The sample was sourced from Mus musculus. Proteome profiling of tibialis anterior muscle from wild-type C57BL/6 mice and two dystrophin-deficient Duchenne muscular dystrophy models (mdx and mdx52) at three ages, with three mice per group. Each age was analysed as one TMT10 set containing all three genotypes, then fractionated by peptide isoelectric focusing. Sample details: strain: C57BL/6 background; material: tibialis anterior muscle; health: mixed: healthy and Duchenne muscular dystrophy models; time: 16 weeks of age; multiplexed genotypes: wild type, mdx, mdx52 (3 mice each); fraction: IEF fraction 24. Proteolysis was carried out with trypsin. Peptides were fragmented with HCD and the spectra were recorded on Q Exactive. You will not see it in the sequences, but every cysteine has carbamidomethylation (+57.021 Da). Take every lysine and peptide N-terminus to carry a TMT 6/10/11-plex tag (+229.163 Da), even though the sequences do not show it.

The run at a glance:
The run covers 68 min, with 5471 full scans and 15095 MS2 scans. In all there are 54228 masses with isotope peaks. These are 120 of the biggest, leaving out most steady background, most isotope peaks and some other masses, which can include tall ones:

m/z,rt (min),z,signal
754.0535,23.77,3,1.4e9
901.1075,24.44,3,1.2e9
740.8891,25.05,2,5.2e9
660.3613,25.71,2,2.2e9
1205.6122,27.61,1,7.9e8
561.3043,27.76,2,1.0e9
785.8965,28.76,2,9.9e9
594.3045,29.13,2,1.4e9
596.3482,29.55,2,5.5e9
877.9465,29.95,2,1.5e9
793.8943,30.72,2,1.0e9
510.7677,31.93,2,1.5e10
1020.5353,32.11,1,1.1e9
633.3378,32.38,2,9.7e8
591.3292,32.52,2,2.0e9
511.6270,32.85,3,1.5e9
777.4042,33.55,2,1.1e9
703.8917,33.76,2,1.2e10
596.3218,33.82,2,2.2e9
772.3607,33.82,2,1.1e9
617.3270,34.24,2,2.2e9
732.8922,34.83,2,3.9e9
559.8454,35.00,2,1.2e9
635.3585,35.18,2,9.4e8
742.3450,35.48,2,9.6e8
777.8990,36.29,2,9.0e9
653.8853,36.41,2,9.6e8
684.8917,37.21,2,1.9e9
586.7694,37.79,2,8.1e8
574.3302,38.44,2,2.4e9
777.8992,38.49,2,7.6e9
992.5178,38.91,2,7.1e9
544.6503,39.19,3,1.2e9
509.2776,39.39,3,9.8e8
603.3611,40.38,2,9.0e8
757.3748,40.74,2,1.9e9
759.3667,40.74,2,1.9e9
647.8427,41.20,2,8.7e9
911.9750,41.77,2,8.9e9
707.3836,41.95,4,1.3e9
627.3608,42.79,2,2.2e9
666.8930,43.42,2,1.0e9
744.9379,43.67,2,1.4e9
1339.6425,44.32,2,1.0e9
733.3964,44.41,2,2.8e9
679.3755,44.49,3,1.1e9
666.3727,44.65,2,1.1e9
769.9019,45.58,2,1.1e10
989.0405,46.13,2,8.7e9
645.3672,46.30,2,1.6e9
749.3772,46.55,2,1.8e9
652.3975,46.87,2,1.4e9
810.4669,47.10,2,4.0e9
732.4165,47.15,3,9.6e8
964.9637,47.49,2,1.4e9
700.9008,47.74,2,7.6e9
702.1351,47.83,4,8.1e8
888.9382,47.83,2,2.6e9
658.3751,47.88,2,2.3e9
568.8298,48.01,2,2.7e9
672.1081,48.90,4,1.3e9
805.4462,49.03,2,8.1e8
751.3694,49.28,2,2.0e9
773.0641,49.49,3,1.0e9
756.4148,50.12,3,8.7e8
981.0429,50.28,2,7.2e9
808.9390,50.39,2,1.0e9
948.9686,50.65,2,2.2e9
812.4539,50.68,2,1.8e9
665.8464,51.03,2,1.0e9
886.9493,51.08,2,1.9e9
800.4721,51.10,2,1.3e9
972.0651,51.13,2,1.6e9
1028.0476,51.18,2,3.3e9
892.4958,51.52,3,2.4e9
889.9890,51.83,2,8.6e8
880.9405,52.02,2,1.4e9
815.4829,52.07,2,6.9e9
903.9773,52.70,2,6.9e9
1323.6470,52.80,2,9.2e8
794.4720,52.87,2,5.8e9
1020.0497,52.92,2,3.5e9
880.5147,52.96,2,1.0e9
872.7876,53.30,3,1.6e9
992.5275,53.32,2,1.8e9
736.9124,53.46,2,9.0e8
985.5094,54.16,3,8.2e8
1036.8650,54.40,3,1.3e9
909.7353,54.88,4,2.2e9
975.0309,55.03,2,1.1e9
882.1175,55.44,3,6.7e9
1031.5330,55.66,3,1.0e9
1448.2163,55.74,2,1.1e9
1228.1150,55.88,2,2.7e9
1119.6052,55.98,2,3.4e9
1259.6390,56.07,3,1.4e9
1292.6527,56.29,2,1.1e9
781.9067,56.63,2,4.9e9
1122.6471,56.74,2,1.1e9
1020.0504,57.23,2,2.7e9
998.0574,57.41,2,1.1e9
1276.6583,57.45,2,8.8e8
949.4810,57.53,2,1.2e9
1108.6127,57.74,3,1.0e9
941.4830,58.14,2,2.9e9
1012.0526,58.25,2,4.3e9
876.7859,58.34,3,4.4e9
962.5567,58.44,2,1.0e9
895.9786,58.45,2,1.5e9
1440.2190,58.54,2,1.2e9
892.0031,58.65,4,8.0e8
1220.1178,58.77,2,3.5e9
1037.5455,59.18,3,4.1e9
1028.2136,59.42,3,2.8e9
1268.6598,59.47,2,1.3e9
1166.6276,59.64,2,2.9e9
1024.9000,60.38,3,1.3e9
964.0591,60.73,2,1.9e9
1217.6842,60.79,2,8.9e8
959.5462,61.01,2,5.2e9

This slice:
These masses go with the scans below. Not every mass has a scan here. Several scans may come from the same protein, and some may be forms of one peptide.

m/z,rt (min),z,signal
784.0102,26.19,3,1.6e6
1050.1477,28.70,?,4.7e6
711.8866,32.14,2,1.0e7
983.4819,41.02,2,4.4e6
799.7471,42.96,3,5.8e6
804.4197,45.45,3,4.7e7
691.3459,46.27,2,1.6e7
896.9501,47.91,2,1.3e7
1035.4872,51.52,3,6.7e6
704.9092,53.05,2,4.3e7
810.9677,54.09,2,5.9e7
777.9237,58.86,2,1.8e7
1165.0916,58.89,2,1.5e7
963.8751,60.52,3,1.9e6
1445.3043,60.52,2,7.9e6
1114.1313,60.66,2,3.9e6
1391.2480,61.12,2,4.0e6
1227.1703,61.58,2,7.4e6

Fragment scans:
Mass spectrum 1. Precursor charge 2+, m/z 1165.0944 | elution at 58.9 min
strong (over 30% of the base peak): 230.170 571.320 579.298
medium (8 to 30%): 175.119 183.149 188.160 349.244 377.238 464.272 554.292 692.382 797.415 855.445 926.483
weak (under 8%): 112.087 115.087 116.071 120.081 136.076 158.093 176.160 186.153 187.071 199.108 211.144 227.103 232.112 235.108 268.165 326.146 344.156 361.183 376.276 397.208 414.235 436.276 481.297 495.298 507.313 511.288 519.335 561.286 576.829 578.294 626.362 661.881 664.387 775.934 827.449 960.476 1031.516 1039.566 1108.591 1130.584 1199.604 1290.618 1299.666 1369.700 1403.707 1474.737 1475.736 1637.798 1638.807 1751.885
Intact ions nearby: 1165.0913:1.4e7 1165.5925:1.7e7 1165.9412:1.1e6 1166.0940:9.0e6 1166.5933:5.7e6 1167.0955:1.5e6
Interpretation: FSDIYALCVAYPEPLGER (prob. 99%)
Source protein: Cullin-2 (Cul2, Q9D4H8)
Marked peaks: b3 (579.30) | intact tag (230.17) | y5 (571.32) | b4 (692.38) | b5 (855.45) | y1 (175.12) | b1 (377.24) | b6 (926.48) | a1 (349.24) | y7 (797.42) | b2 (464.27) | y5-NH3 (554.29) | int. PL-CO (183.15) | immonium Y (136.08) | b7 (1039.57) | int. EPLG (397.21) | int. PE (227.10) | int. PL (211.14) | y9 (1031.52) | a2 (436.28) | y8 (960.48) | a5 (827.45) | b3-H2O (561.29) | y11 (1290.62) | y13 isotope (1475.74) | y3-NH3 (344.16) | b8 (1199.60) | y1-NH3 (158.09) | y14 isotope (1638.81) | immonium F (120.08) | y13 (1474.74) | y14 (1637.80) | y12 (1403.71) | y3 (361.18) | int. GE (187.07) | y10 (1130.58) | b10 (1369.70) | int. PE-CO (199.11) | a4 (664.39) | int. PLG (268.17) | immonium R-NH3 (112.09) | int. YA (235.11)

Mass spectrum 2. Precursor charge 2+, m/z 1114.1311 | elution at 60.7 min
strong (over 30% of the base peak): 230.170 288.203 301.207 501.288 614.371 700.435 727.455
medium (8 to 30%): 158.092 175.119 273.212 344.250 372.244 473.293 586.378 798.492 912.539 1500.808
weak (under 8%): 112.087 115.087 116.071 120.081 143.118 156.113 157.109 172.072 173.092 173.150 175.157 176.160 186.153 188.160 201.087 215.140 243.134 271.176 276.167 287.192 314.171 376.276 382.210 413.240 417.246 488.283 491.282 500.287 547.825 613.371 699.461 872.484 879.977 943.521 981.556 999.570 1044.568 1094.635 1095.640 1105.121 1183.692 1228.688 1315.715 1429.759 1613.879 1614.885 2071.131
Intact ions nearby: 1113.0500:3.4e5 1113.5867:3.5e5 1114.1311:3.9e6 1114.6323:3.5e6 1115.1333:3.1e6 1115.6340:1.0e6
Interpretation: AAELIANSLATAGDGLIELR (prob. 99%)
Source protein: Prohibitin 1 (Phb1, P67778)
Marked peaks: b3 (501.29) | y6 (700.44) | b4 (614.37) | intact tag (230.17) | b1 (301.21) | y2 (288.20) | b5 (727.46) | y1 (175.12) | b2 (372.24) | a1 (273.21) | a3 (473.29) | b6 (798.49) | y1-NH3 (158.09) | a4 (586.38) | y15 (1500.81) | a2 (344.25) | b7 (912.54) | y2-NH3 (271.18) | a5 (699.46) | b8 (999.57) | y14 (1429.76) | y13 (1315.72) | y8 (872.48) | y3 (417.25) | y12 (1228.69) | b8-H2O (981.56) | b10 (1183.69) | int. EL (243.13) | y10 (1044.57) | int. AE (201.09) | int. GLIE (413.24) | int. EL-CO (215.14) | b9-H2O isotope (1095.64) | b9-H2O (1094.64) | y9 (943.52) | int. AT (173.09) | immonium R-NH3 (112.09) | y1-H2O (157.11) | y16 (1613.88) | prec-H2O++ (1105.12) | int. AEL (314.17)

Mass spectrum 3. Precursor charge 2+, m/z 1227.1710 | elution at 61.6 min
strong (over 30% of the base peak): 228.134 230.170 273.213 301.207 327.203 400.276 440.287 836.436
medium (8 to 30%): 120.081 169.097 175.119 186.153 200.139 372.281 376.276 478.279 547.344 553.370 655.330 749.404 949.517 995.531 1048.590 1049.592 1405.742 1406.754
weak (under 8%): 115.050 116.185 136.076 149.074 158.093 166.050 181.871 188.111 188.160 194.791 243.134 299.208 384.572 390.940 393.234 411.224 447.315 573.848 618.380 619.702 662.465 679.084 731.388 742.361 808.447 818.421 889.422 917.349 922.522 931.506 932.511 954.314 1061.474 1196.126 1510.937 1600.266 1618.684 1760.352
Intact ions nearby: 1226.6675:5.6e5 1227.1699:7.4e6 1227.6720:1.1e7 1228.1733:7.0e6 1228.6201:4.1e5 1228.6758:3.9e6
Interpretation: AVFSDSLVPALEAFGLEGVFR (prob. 99%)
Source protein: 2',5'-phosphodiesterase 12 (Pde12, Q3TIU4)
Marked peaks: intact tag (230.17) | b1 (301.21) | b2 (400.28) | b6 (836.44) | a1 (273.21) | b5 (749.40) | y13 isotope (1406.75) | immonium F (120.08) | y4 (478.28) | b7 (949.52) | y13 (1405.74) | b3 (547.34) | b8 isotope (1049.59) | y1 (175.12) | b8 (1048.59) | a2 (372.28) | y9 (995.53) | int. PA (169.10) | b6-H2O (818.42) | int. PALE (411.22) | b7-H2O isotope (932.51) | y1-NH3 (158.09) | b7-H2O (931.51) | int. LE (243.13) | b5-H2O (731.39)

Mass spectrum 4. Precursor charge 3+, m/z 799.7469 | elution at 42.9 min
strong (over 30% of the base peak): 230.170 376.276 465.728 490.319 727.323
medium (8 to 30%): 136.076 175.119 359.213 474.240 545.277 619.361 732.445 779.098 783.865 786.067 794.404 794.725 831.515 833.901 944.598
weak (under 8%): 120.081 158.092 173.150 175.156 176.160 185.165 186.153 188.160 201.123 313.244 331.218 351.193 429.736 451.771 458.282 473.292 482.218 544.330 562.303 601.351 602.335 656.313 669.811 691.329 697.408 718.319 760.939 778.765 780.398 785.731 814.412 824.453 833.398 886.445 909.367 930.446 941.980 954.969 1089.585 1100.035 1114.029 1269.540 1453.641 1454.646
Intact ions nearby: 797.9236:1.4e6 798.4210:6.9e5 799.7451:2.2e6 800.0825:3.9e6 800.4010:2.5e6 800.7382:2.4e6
Interpretation: EADRNDSGTYDLVLENK (prob. 99%)
Source protein: Titin (Ttn, A2ASS6)
Marked peaks: intact tag (230.17) | b11++ (727.32) | y1 (376.28) | b6++ (465.73) | y2 (490.32) | y4 (732.45) | y3 (619.36) | b12++ (783.87) | b3 (545.28) | b1 (359.21) | y6 (944.60) | b13++ isotope (833.90) | immonium Y (136.08) | y5 (831.52) | y2-NH3 (473.29) | a1 (331.22) | y3-NH3 (602.34) | b11-H2O++ (718.32) | b11 isotope (1454.65) | b13++ (833.40) | y3-H2O (601.35) | b6 (930.45) | b11 (1453.64) | b4++ (351.19) | b10++ (669.81)

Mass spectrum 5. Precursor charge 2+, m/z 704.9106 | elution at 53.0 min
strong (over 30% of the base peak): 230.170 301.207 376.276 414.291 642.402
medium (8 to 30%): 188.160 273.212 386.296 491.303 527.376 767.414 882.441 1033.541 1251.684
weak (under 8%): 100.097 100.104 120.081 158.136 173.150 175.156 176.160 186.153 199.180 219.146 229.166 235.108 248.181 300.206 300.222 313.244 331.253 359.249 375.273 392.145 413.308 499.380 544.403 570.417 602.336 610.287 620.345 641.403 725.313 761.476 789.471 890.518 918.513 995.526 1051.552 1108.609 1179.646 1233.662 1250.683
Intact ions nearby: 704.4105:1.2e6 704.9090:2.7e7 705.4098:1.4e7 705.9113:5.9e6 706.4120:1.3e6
Interpretation: ALLDFEDK (prob. 99%)
Source protein: Major vault protein (Mvp, Q9EQK5)
Marked peaks: intact tag (230.17) | y1 (376.28) | b1 (301.21) | b4 (642.40) | b2 (414.29) | a1 (273.21) | y4 (767.41) | b3 (527.38) | y2 (491.30) | a2 (386.30) | b7 (1033.54) | y5 (882.44) | y6 (995.53) | y3 (620.35) | b6 (918.51) | b5 (789.47) | a3 (499.38) | y7 (1108.61) | a5 (761.48) | a6 (890.52) | y1-NH3 (359.25) | immonium F (120.08) | y3-H2O (602.34) | int. DFE (392.15)

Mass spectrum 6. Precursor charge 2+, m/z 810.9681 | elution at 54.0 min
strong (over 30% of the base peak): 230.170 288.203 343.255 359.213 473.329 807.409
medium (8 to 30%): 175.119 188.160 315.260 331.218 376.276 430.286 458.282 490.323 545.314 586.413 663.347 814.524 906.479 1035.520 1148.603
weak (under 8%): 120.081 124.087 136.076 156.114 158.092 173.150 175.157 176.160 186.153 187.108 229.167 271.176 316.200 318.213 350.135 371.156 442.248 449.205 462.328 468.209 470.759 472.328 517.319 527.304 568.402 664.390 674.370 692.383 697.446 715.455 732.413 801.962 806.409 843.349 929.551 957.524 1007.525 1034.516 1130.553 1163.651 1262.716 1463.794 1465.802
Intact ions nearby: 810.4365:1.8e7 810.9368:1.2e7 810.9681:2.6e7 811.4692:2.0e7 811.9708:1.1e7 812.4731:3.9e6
Interpretation: EVSFDVELPK (prob. 99%)
Source protein: Inter-alpha-trypsin inhibitor heavy chain H3 (Itih3, Q61704)
Marked peaks: y2 (473.33) | intact tag (230.17) | b1 (359.21) | b5 (807.41) | b7 (1035.52) | y1 (376.28) | a1 (331.22) | b2 (458.28) | b3 (545.31) | y3 (586.41) | b6 (906.48) | y5 (814.52) | a2 (430.29) | b8 (1148.60) | y4 (715.46) | b4-H2O (674.37) | b3-H2O (527.30) | b4 (692.38) | a3 (517.32) | y6 (929.55) | a7 (1007.53) | int. SFD (350.14) | y4-H2O (697.45) | immonium F (120.08) | prec-H2O++ (801.96) | int. VS (187.11) | y8 (1163.65) | y3-H2O (568.40) | a4 (664.39) | y9 (1262.72) | int. VSFD (449.21)

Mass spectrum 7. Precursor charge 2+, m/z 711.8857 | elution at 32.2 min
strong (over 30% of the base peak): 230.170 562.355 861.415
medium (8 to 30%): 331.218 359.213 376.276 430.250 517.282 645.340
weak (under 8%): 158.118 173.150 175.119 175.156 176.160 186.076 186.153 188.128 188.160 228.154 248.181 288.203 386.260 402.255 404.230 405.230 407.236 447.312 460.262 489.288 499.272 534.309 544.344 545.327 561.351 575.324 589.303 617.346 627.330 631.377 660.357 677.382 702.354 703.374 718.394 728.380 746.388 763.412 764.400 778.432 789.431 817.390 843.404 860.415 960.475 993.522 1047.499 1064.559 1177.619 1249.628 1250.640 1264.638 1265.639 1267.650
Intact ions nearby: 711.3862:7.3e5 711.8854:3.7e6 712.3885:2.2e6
Interpretation: EASQTN[Deamidated]WK (prob. 99%)
Source protein: Titin (Ttn, A2ASS6)
Marked peaks: y2 (562.36) | intact tag (230.17) | b6 (861.42) | b1 (359.21) | y1 (376.28) | a1 (331.22) | b2 (430.25) | b4 (645.34) | b3 (517.28) | y3 (677.38) | b5 (746.39) | a2 (402.26) | a4 (617.35) | b6-H2O (843.40) | a5 (718.39) | a3 (489.29) | b4-H2O (627.33) | b3-H2O (499.27) | y2-NH3 (545.33) | y4 (778.43) | prec-NH3++ (703.37) | b7 (1047.50) | b5-H2O (728.38) | y7 (1064.56) | y6 (993.52) | y3-NH3 (660.36) | y2-H2O (544.34)

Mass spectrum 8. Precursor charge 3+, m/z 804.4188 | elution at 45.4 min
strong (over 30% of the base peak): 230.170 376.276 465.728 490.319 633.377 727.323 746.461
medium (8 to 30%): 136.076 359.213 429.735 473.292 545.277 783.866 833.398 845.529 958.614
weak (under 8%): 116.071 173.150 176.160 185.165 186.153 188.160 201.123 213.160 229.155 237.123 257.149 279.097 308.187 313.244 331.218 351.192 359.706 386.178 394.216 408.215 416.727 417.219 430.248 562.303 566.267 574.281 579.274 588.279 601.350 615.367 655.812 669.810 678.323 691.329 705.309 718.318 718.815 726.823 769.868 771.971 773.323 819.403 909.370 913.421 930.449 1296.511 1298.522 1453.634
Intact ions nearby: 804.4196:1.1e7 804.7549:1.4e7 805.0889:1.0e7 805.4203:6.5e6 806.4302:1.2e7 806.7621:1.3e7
Against scan 4, this peptide measures about 14.02 Da heavier. The peaks in common include scan 4's b6++, b10++, b11, b11++, b12++, b13++, y1 and y2. Shifted by that mass: scan 4's y3 to 633.38, y4 to 746.46, y5 to 845.53, y6 to 958.61.
Interpretation: EADRNDSGTYDLVLE[Methyl]NK (prob. 90%)
Source protein: Titin (Ttn, A2ASS6)
Marked peaks: b11++ (727.32) | intact tag (230.17) | b6++ (465.73) | y3 (633.38) | y2 (490.32) | y4 (746.46) | y1 (376.28) | b3 (545.28) | b12++ (783.87) | immonium Y (136.08) | b1 (359.21) | y2-NH3 (473.29) | y5 (845.53) | y6 (958.61) | b13++ (833.40) | b11-NH3++ (718.82) | b11-H2O++ (718.32) | int. LE[Methyl]-CO (229.16) | b10++ (669.81) | b4++ (351.19) | b11 (1453.63) | b6 (930.45) | b9++ (588.28) | a1 (331.22) | int. LV-CO (185.17) | b5++ (408.22) | b6-NH3 (913.42) | b9-H2O++ (579.27) | y3-H2O (615.37) | b2 (430.25) | int. YD (279.10) | int. DRN (386.18) | int. LV (213.16) | y3-H2O++ (308.19) | int. LE[Methyl] (257.15)

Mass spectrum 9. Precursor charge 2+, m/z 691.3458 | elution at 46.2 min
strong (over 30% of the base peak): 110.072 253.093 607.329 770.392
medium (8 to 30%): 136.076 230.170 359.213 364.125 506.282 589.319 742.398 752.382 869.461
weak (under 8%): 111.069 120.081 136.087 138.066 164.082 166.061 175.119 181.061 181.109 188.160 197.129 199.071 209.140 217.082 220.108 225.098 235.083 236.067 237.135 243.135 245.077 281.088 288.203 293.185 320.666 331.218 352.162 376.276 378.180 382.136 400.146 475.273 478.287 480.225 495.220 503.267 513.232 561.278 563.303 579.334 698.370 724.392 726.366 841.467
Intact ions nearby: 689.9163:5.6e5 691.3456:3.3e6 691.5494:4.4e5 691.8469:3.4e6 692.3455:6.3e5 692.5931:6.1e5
Interpretation: EFTYVHDEL (prob. 98%)
Source protein: Peptidyl-prolyl cis-trans isomerase FKBP14 (Fkbp14, P59024)
Marked peaks: immonium H (110.07) | b4 (770.39) | b3 (607.33) | int. HD (253.09) | b5 (869.46) | immonium Y (136.08) | b1 (359.21) | intact tag (230.17) | b3-H2O (589.32) | b2 (506.28) | a4 (742.40) | b4-H2O (752.38) | int. HDE-H2O (364.13) | a5 (841.47) | b7++ (561.28) | int. DE-CO (217.08) | a1 (331.22) | a3 (579.33) | int. DE (245.08) | int. VH (237.14) | int. VHD (352.16) | int. HDE (382.14) | y4 (513.23) | a2 (478.29) | immonium F (120.08) | y4-H2O (495.22) | int. HD-CO (225.10) | y2-H2O (243.14) | int. VH-CO (209.14)

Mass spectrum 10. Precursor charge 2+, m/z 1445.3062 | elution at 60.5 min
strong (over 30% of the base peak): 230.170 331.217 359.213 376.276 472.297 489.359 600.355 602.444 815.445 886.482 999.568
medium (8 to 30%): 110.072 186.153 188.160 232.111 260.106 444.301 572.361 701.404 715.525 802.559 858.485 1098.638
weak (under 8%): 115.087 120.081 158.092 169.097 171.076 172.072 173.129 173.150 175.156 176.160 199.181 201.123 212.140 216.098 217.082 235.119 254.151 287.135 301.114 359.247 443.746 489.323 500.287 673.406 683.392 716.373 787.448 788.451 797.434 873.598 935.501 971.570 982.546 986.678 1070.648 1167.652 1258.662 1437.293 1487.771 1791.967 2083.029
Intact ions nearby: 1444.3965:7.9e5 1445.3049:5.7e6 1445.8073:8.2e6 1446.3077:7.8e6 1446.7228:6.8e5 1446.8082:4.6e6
Interpretation: ELQTNALVCVENSTDLASILIK (prob. 99%)
Source protein: Titin (Ttn, A2ASS6)
Marked peaks: intact tag (230.17) | y1 (376.28) | b1 (359.21) | b6 (886.48) | b3 (600.36) | b5 (815.45) | b2 (472.30) | y3 (602.44) | b7 (999.57) | y2 (489.36) | a1 (331.22) | b8 (1098.64) | b4 (701.40) | y5 (802.56) | y4 (715.53) | int. VC-CO (232.11) | a2 (444.30) | a3 (572.36) | int. VC (260.11) | a6 (858.49) | a7 (971.57) | y6 (873.60) | y7 (986.68) | int. SI (201.12) | b7-NH3 (982.55) | a4 (673.41) | b4-H2O (683.39) | b5-H2O (797.43) | int. TNA (287.14) | y14 (1791.97) | a5 (787.45) | int. TN (216.10) | y1-NH3 (359.25) | int. SI-CO (173.13) | b9 (1258.66) | int. TD (217.08)

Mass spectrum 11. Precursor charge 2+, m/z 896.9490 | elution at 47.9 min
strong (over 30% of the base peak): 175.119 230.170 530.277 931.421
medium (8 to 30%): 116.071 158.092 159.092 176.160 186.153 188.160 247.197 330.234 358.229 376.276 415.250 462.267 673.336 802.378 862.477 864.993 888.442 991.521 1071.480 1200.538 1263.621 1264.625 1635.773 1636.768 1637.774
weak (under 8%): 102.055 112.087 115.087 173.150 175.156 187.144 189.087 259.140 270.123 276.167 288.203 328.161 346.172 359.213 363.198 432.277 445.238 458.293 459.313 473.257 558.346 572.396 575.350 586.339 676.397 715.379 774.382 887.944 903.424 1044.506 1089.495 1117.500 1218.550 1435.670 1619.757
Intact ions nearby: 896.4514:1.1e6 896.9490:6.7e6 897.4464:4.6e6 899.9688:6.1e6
Interpretation: QGDE[Methyl]EEWTIVSTR (prob. 90%)
Source protein: Titin (Ttn, A2ASS6)
Marked peaks: intact tag (230.17) | b3 (530.28) | y1 (175.12) | b6 (931.42) | b1 (358.23) | a1 (330.23) | immonium W (159.09) | y7 (862.48) | y10 isotope (1264.63) | y10 (1263.62) | b5 (802.38) | y1-NH3 (158.09) | b4 (673.34) | b2 (415.25) | y8 (991.52) | b8-H2O (1200.54) | prec-NH3++ (888.44) | y4 (462.27) | y3 (363.20) | b8 (1218.55) | y12 (1435.67) | y2-NH3 (259.14) | y2 (276.17) | y5 (575.35) | y3-NH3 (346.17) | a5 (774.38) | immonium R-NH3 (112.09) | b7 (1117.50) | a6 (903.42) | y6 (676.40) | prec-H2O++ (887.94) | y4-NH3 (445.24) | immonium E (102.06) | int. ST (189.09)

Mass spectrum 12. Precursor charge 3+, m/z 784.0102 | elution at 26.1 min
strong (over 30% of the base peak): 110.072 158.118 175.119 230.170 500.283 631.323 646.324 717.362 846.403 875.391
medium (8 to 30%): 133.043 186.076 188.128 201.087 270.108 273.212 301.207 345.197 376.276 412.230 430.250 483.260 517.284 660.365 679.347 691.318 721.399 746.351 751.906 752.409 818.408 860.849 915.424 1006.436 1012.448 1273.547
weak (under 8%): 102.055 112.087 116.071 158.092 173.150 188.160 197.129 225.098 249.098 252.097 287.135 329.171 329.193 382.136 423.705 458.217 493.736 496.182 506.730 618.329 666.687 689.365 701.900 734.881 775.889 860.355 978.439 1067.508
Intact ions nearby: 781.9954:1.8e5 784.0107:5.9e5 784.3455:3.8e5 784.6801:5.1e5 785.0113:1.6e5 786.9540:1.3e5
Interpretation: AESEAECASSSHEDMPVER (prob. 99%)
Source protein: Retinoic acid receptor RXR-gamma (Rxrg, P28705)
Marked peaks: y5 (631.32) | b4 (646.32) | intact tag (230.17) | immonium H (110.07) | y1 (175.12) | b6 (846.40) | b5 (717.36) | y4 (500.28) | y7 (875.39) | y6 (746.35) | immonium C(cam) (133.04) | b2 (430.25) | b7 (1006.44) | y4-NH3 (483.26) | y8 (1012.45) | a1 (273.21) | a6 (818.41) | int. EA (201.09) | b3 (517.28) | b1 (301.21) | y11 (1273.55) | immonium E (102.06) | int. SH (225.10) | a7 (978.44) | y8++ (506.73) | a4 (618.33) | y1-NH3 (158.09) | y2-NH3 (287.14) | int. PV (197.13) | int. HED (382.14) | a5 (689.37) | b14++ (860.36) | immonium R-NH3 (112.09)

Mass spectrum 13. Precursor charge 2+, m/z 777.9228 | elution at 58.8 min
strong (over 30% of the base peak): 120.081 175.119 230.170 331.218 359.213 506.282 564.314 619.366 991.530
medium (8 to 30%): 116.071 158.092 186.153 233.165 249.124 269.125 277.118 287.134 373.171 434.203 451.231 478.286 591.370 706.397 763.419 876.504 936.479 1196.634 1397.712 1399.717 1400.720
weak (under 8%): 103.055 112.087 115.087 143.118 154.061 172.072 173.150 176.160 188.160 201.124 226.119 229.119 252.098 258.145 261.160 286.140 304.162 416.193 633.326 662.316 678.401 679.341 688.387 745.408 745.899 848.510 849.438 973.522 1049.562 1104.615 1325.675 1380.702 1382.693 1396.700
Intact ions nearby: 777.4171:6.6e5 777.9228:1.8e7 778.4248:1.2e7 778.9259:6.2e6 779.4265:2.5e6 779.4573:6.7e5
Interpretation: EFISGLDIFER (prob. 99%)
Source protein: Titin (Ttn, A2ASS6)
Marked peaks: y4 (564.31) | y1 (175.12) | b1 (359.21) | intact tag (230.17) | b7 (991.53) | b2 (506.28) | a1 (331.22) | immonium F (120.08) | b3 (619.37) | b5 (763.42) | a2 (478.29) | y8 (936.48) | b4 (706.40) | a3 (591.37) | y10 (1196.63) | y1-NH3 (158.09) | y3-NH3 (434.20) | int. SGLD (373.17) | int. FE (277.12) | int. FI-CO (233.17) | int. FE-CO (249.12) | b6 (876.50) | y2-NH3 (287.13) | y3 (451.23) | y9 (1049.56) | b8 (1104.62) | immonium R-NH3 (112.09) | b5-H2O (745.41) | y2 (304.16) | y5 (679.34) | a6 (848.51) | int. FI (261.16) | y5-NH3 (662.32) | int. IS (201.12) | int. LD (229.12) | int. GLD (286.14) | b7-H2O (973.52) | b4-H2O (688.39) | int. ISG (258.15) | a4 (678.40)

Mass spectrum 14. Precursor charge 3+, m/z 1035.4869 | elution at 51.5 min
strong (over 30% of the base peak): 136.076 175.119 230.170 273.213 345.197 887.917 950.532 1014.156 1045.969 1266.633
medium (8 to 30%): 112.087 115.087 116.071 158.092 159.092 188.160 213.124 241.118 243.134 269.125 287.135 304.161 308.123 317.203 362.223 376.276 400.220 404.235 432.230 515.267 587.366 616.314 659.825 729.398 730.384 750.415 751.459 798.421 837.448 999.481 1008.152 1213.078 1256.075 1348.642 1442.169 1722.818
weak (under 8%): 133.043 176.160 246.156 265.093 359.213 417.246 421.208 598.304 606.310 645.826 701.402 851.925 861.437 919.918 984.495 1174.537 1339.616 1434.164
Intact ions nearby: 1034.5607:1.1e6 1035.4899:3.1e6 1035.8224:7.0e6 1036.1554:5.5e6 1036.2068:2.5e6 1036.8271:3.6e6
Interpretation: DSM[Oxidation]TLCWSRPE[Methyl]TDGGSDISGYIIER (prob. 30%) / DSM[Oxidation]TLCWSRPETD[Methyl]GGSDISGYIIER (prob. 5%) / other (prob. 65%)
Positional isomers that this scan does not fully resolve.
Source protein: Titin (Ttn, A2ASS6), if the peptide is right
Marked peaks (best match): prec-CH4SO+++ (1014.16) | y1 (175.12) | y8 (950.53) | y12 (1266.63) | intact tag (230.17) | b1 (345.20) | immonium Y (136.08) | a2 (404.24) | b5-CH4SO (729.40) | immonium W (159.09) | b4-CH4SO (616.31) | b2 (432.23) | y16 (1722.82) | y7 (837.45) | b3-CH4SO (515.27) | int. PE[Methyl]-CO (213.12) | y1-NH3 (158.09) | immonium R-NH3 (112.09) | y2-NH3 (287.14) | y21++ (1213.08) | y2 (304.16) | a1 (317.20) | int. IE (243.13) | int. PE[Methyl] (241.12) | y6 (750.42) | y3-NH3 (400.22) | int. SGY (308.12) | y3 (417.25) | immonium C(cam) (133.04) | b13++ (919.92) | int. ISGY (421.21)

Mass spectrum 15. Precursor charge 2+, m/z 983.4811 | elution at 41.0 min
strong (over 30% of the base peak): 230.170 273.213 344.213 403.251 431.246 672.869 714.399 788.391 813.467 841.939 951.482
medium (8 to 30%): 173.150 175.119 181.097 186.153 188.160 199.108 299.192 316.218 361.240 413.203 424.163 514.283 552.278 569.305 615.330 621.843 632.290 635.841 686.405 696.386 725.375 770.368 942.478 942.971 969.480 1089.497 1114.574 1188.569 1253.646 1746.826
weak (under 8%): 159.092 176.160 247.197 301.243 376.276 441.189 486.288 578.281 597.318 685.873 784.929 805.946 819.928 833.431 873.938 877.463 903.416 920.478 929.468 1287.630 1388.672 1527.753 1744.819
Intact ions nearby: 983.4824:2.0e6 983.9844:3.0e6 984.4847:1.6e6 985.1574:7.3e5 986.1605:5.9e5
Interpretation: NSM[Oxidation]TVVWDRPTVDGGS (prob. 99%)
Source protein: Titin (Ttn, A2ASS6)
Marked peaks: intact tag (230.17) | prec-CH4SO++ (951.48) | b1 (344.21) | y8 (788.39) | b5-CH4SO (714.40) | b6-CH4SO (813.47) | a2 (403.25) | b2 (431.25) | a1 (316.22) | b4-CH4SO (615.33) | b8-CH4SO (1114.57) | b3-CH4SO (514.28) | int. PTVD (413.20) | y10 (1089.50) | y7 (632.29) | y11 (1188.57) | y12 (1287.63) | y13 (1388.67) | b6 (877.46) | immonium W (159.09) | b3 (578.28) | y9 (903.42) | b13++ (873.94)

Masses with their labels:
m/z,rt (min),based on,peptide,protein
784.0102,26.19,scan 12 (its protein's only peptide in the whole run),AESEAECASSSHEDMPVER,Rxrg (rests on one peptide)
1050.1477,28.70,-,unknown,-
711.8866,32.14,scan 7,EASQTN[Deamidated]WK,Ttn
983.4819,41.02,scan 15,NSM[Oxidation]TVVWDRPTVDGGS,Ttn
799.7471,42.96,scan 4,EADRNDSGTYDLVLENK,Ttn
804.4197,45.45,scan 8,EADRNDSGTYDLVLE[Methyl]NK,Ttn
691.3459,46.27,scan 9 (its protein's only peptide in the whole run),EFTYVHDEL,Fkbp14 (rests on one peptide)
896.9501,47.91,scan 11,QGDE[Methyl]EEWTIVSTR,Ttn
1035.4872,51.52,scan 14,DSM[Oxidation]TLCWSRPE[Methyl]TDGGSDISGYIIER (only a guess),"Ttn, if the peptide is right"
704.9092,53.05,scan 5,ALLDFEDK,Mvp
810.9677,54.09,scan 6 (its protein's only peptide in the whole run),EVSFDVELPK,Itih3 (rests on one peptide)
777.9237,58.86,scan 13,EFISGLDIFER,Ttn
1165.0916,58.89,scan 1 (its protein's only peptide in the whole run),FSDIYALCVAYPEPLGER,Cul2 (rests on one peptide)
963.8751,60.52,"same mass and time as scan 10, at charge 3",ELQTNALVCVENSTDLASILIK,Ttn
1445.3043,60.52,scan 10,ELQTNALVCVENSTDLASILIK,Ttn
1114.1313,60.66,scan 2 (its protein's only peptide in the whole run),AAELIANSLATAGDGLIELR,Phb1 (rests on one peptide)
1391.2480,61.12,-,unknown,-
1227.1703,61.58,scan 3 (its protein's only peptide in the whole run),AVFSDSLVPALEAFGLEGVFR,Pde12 (rests on one peptide)

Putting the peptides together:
- Scans 4, 7, 8, 10, 11, 13 and 15: 6 peptides of Titin (Ttn, A2ASS6). These scans cover residues 28701-28722, 28869-28884, 28996-29008, 29487-29494, 31985-32001 and 33114-33124 of its 35213 residues. Scan 14 may belong here too.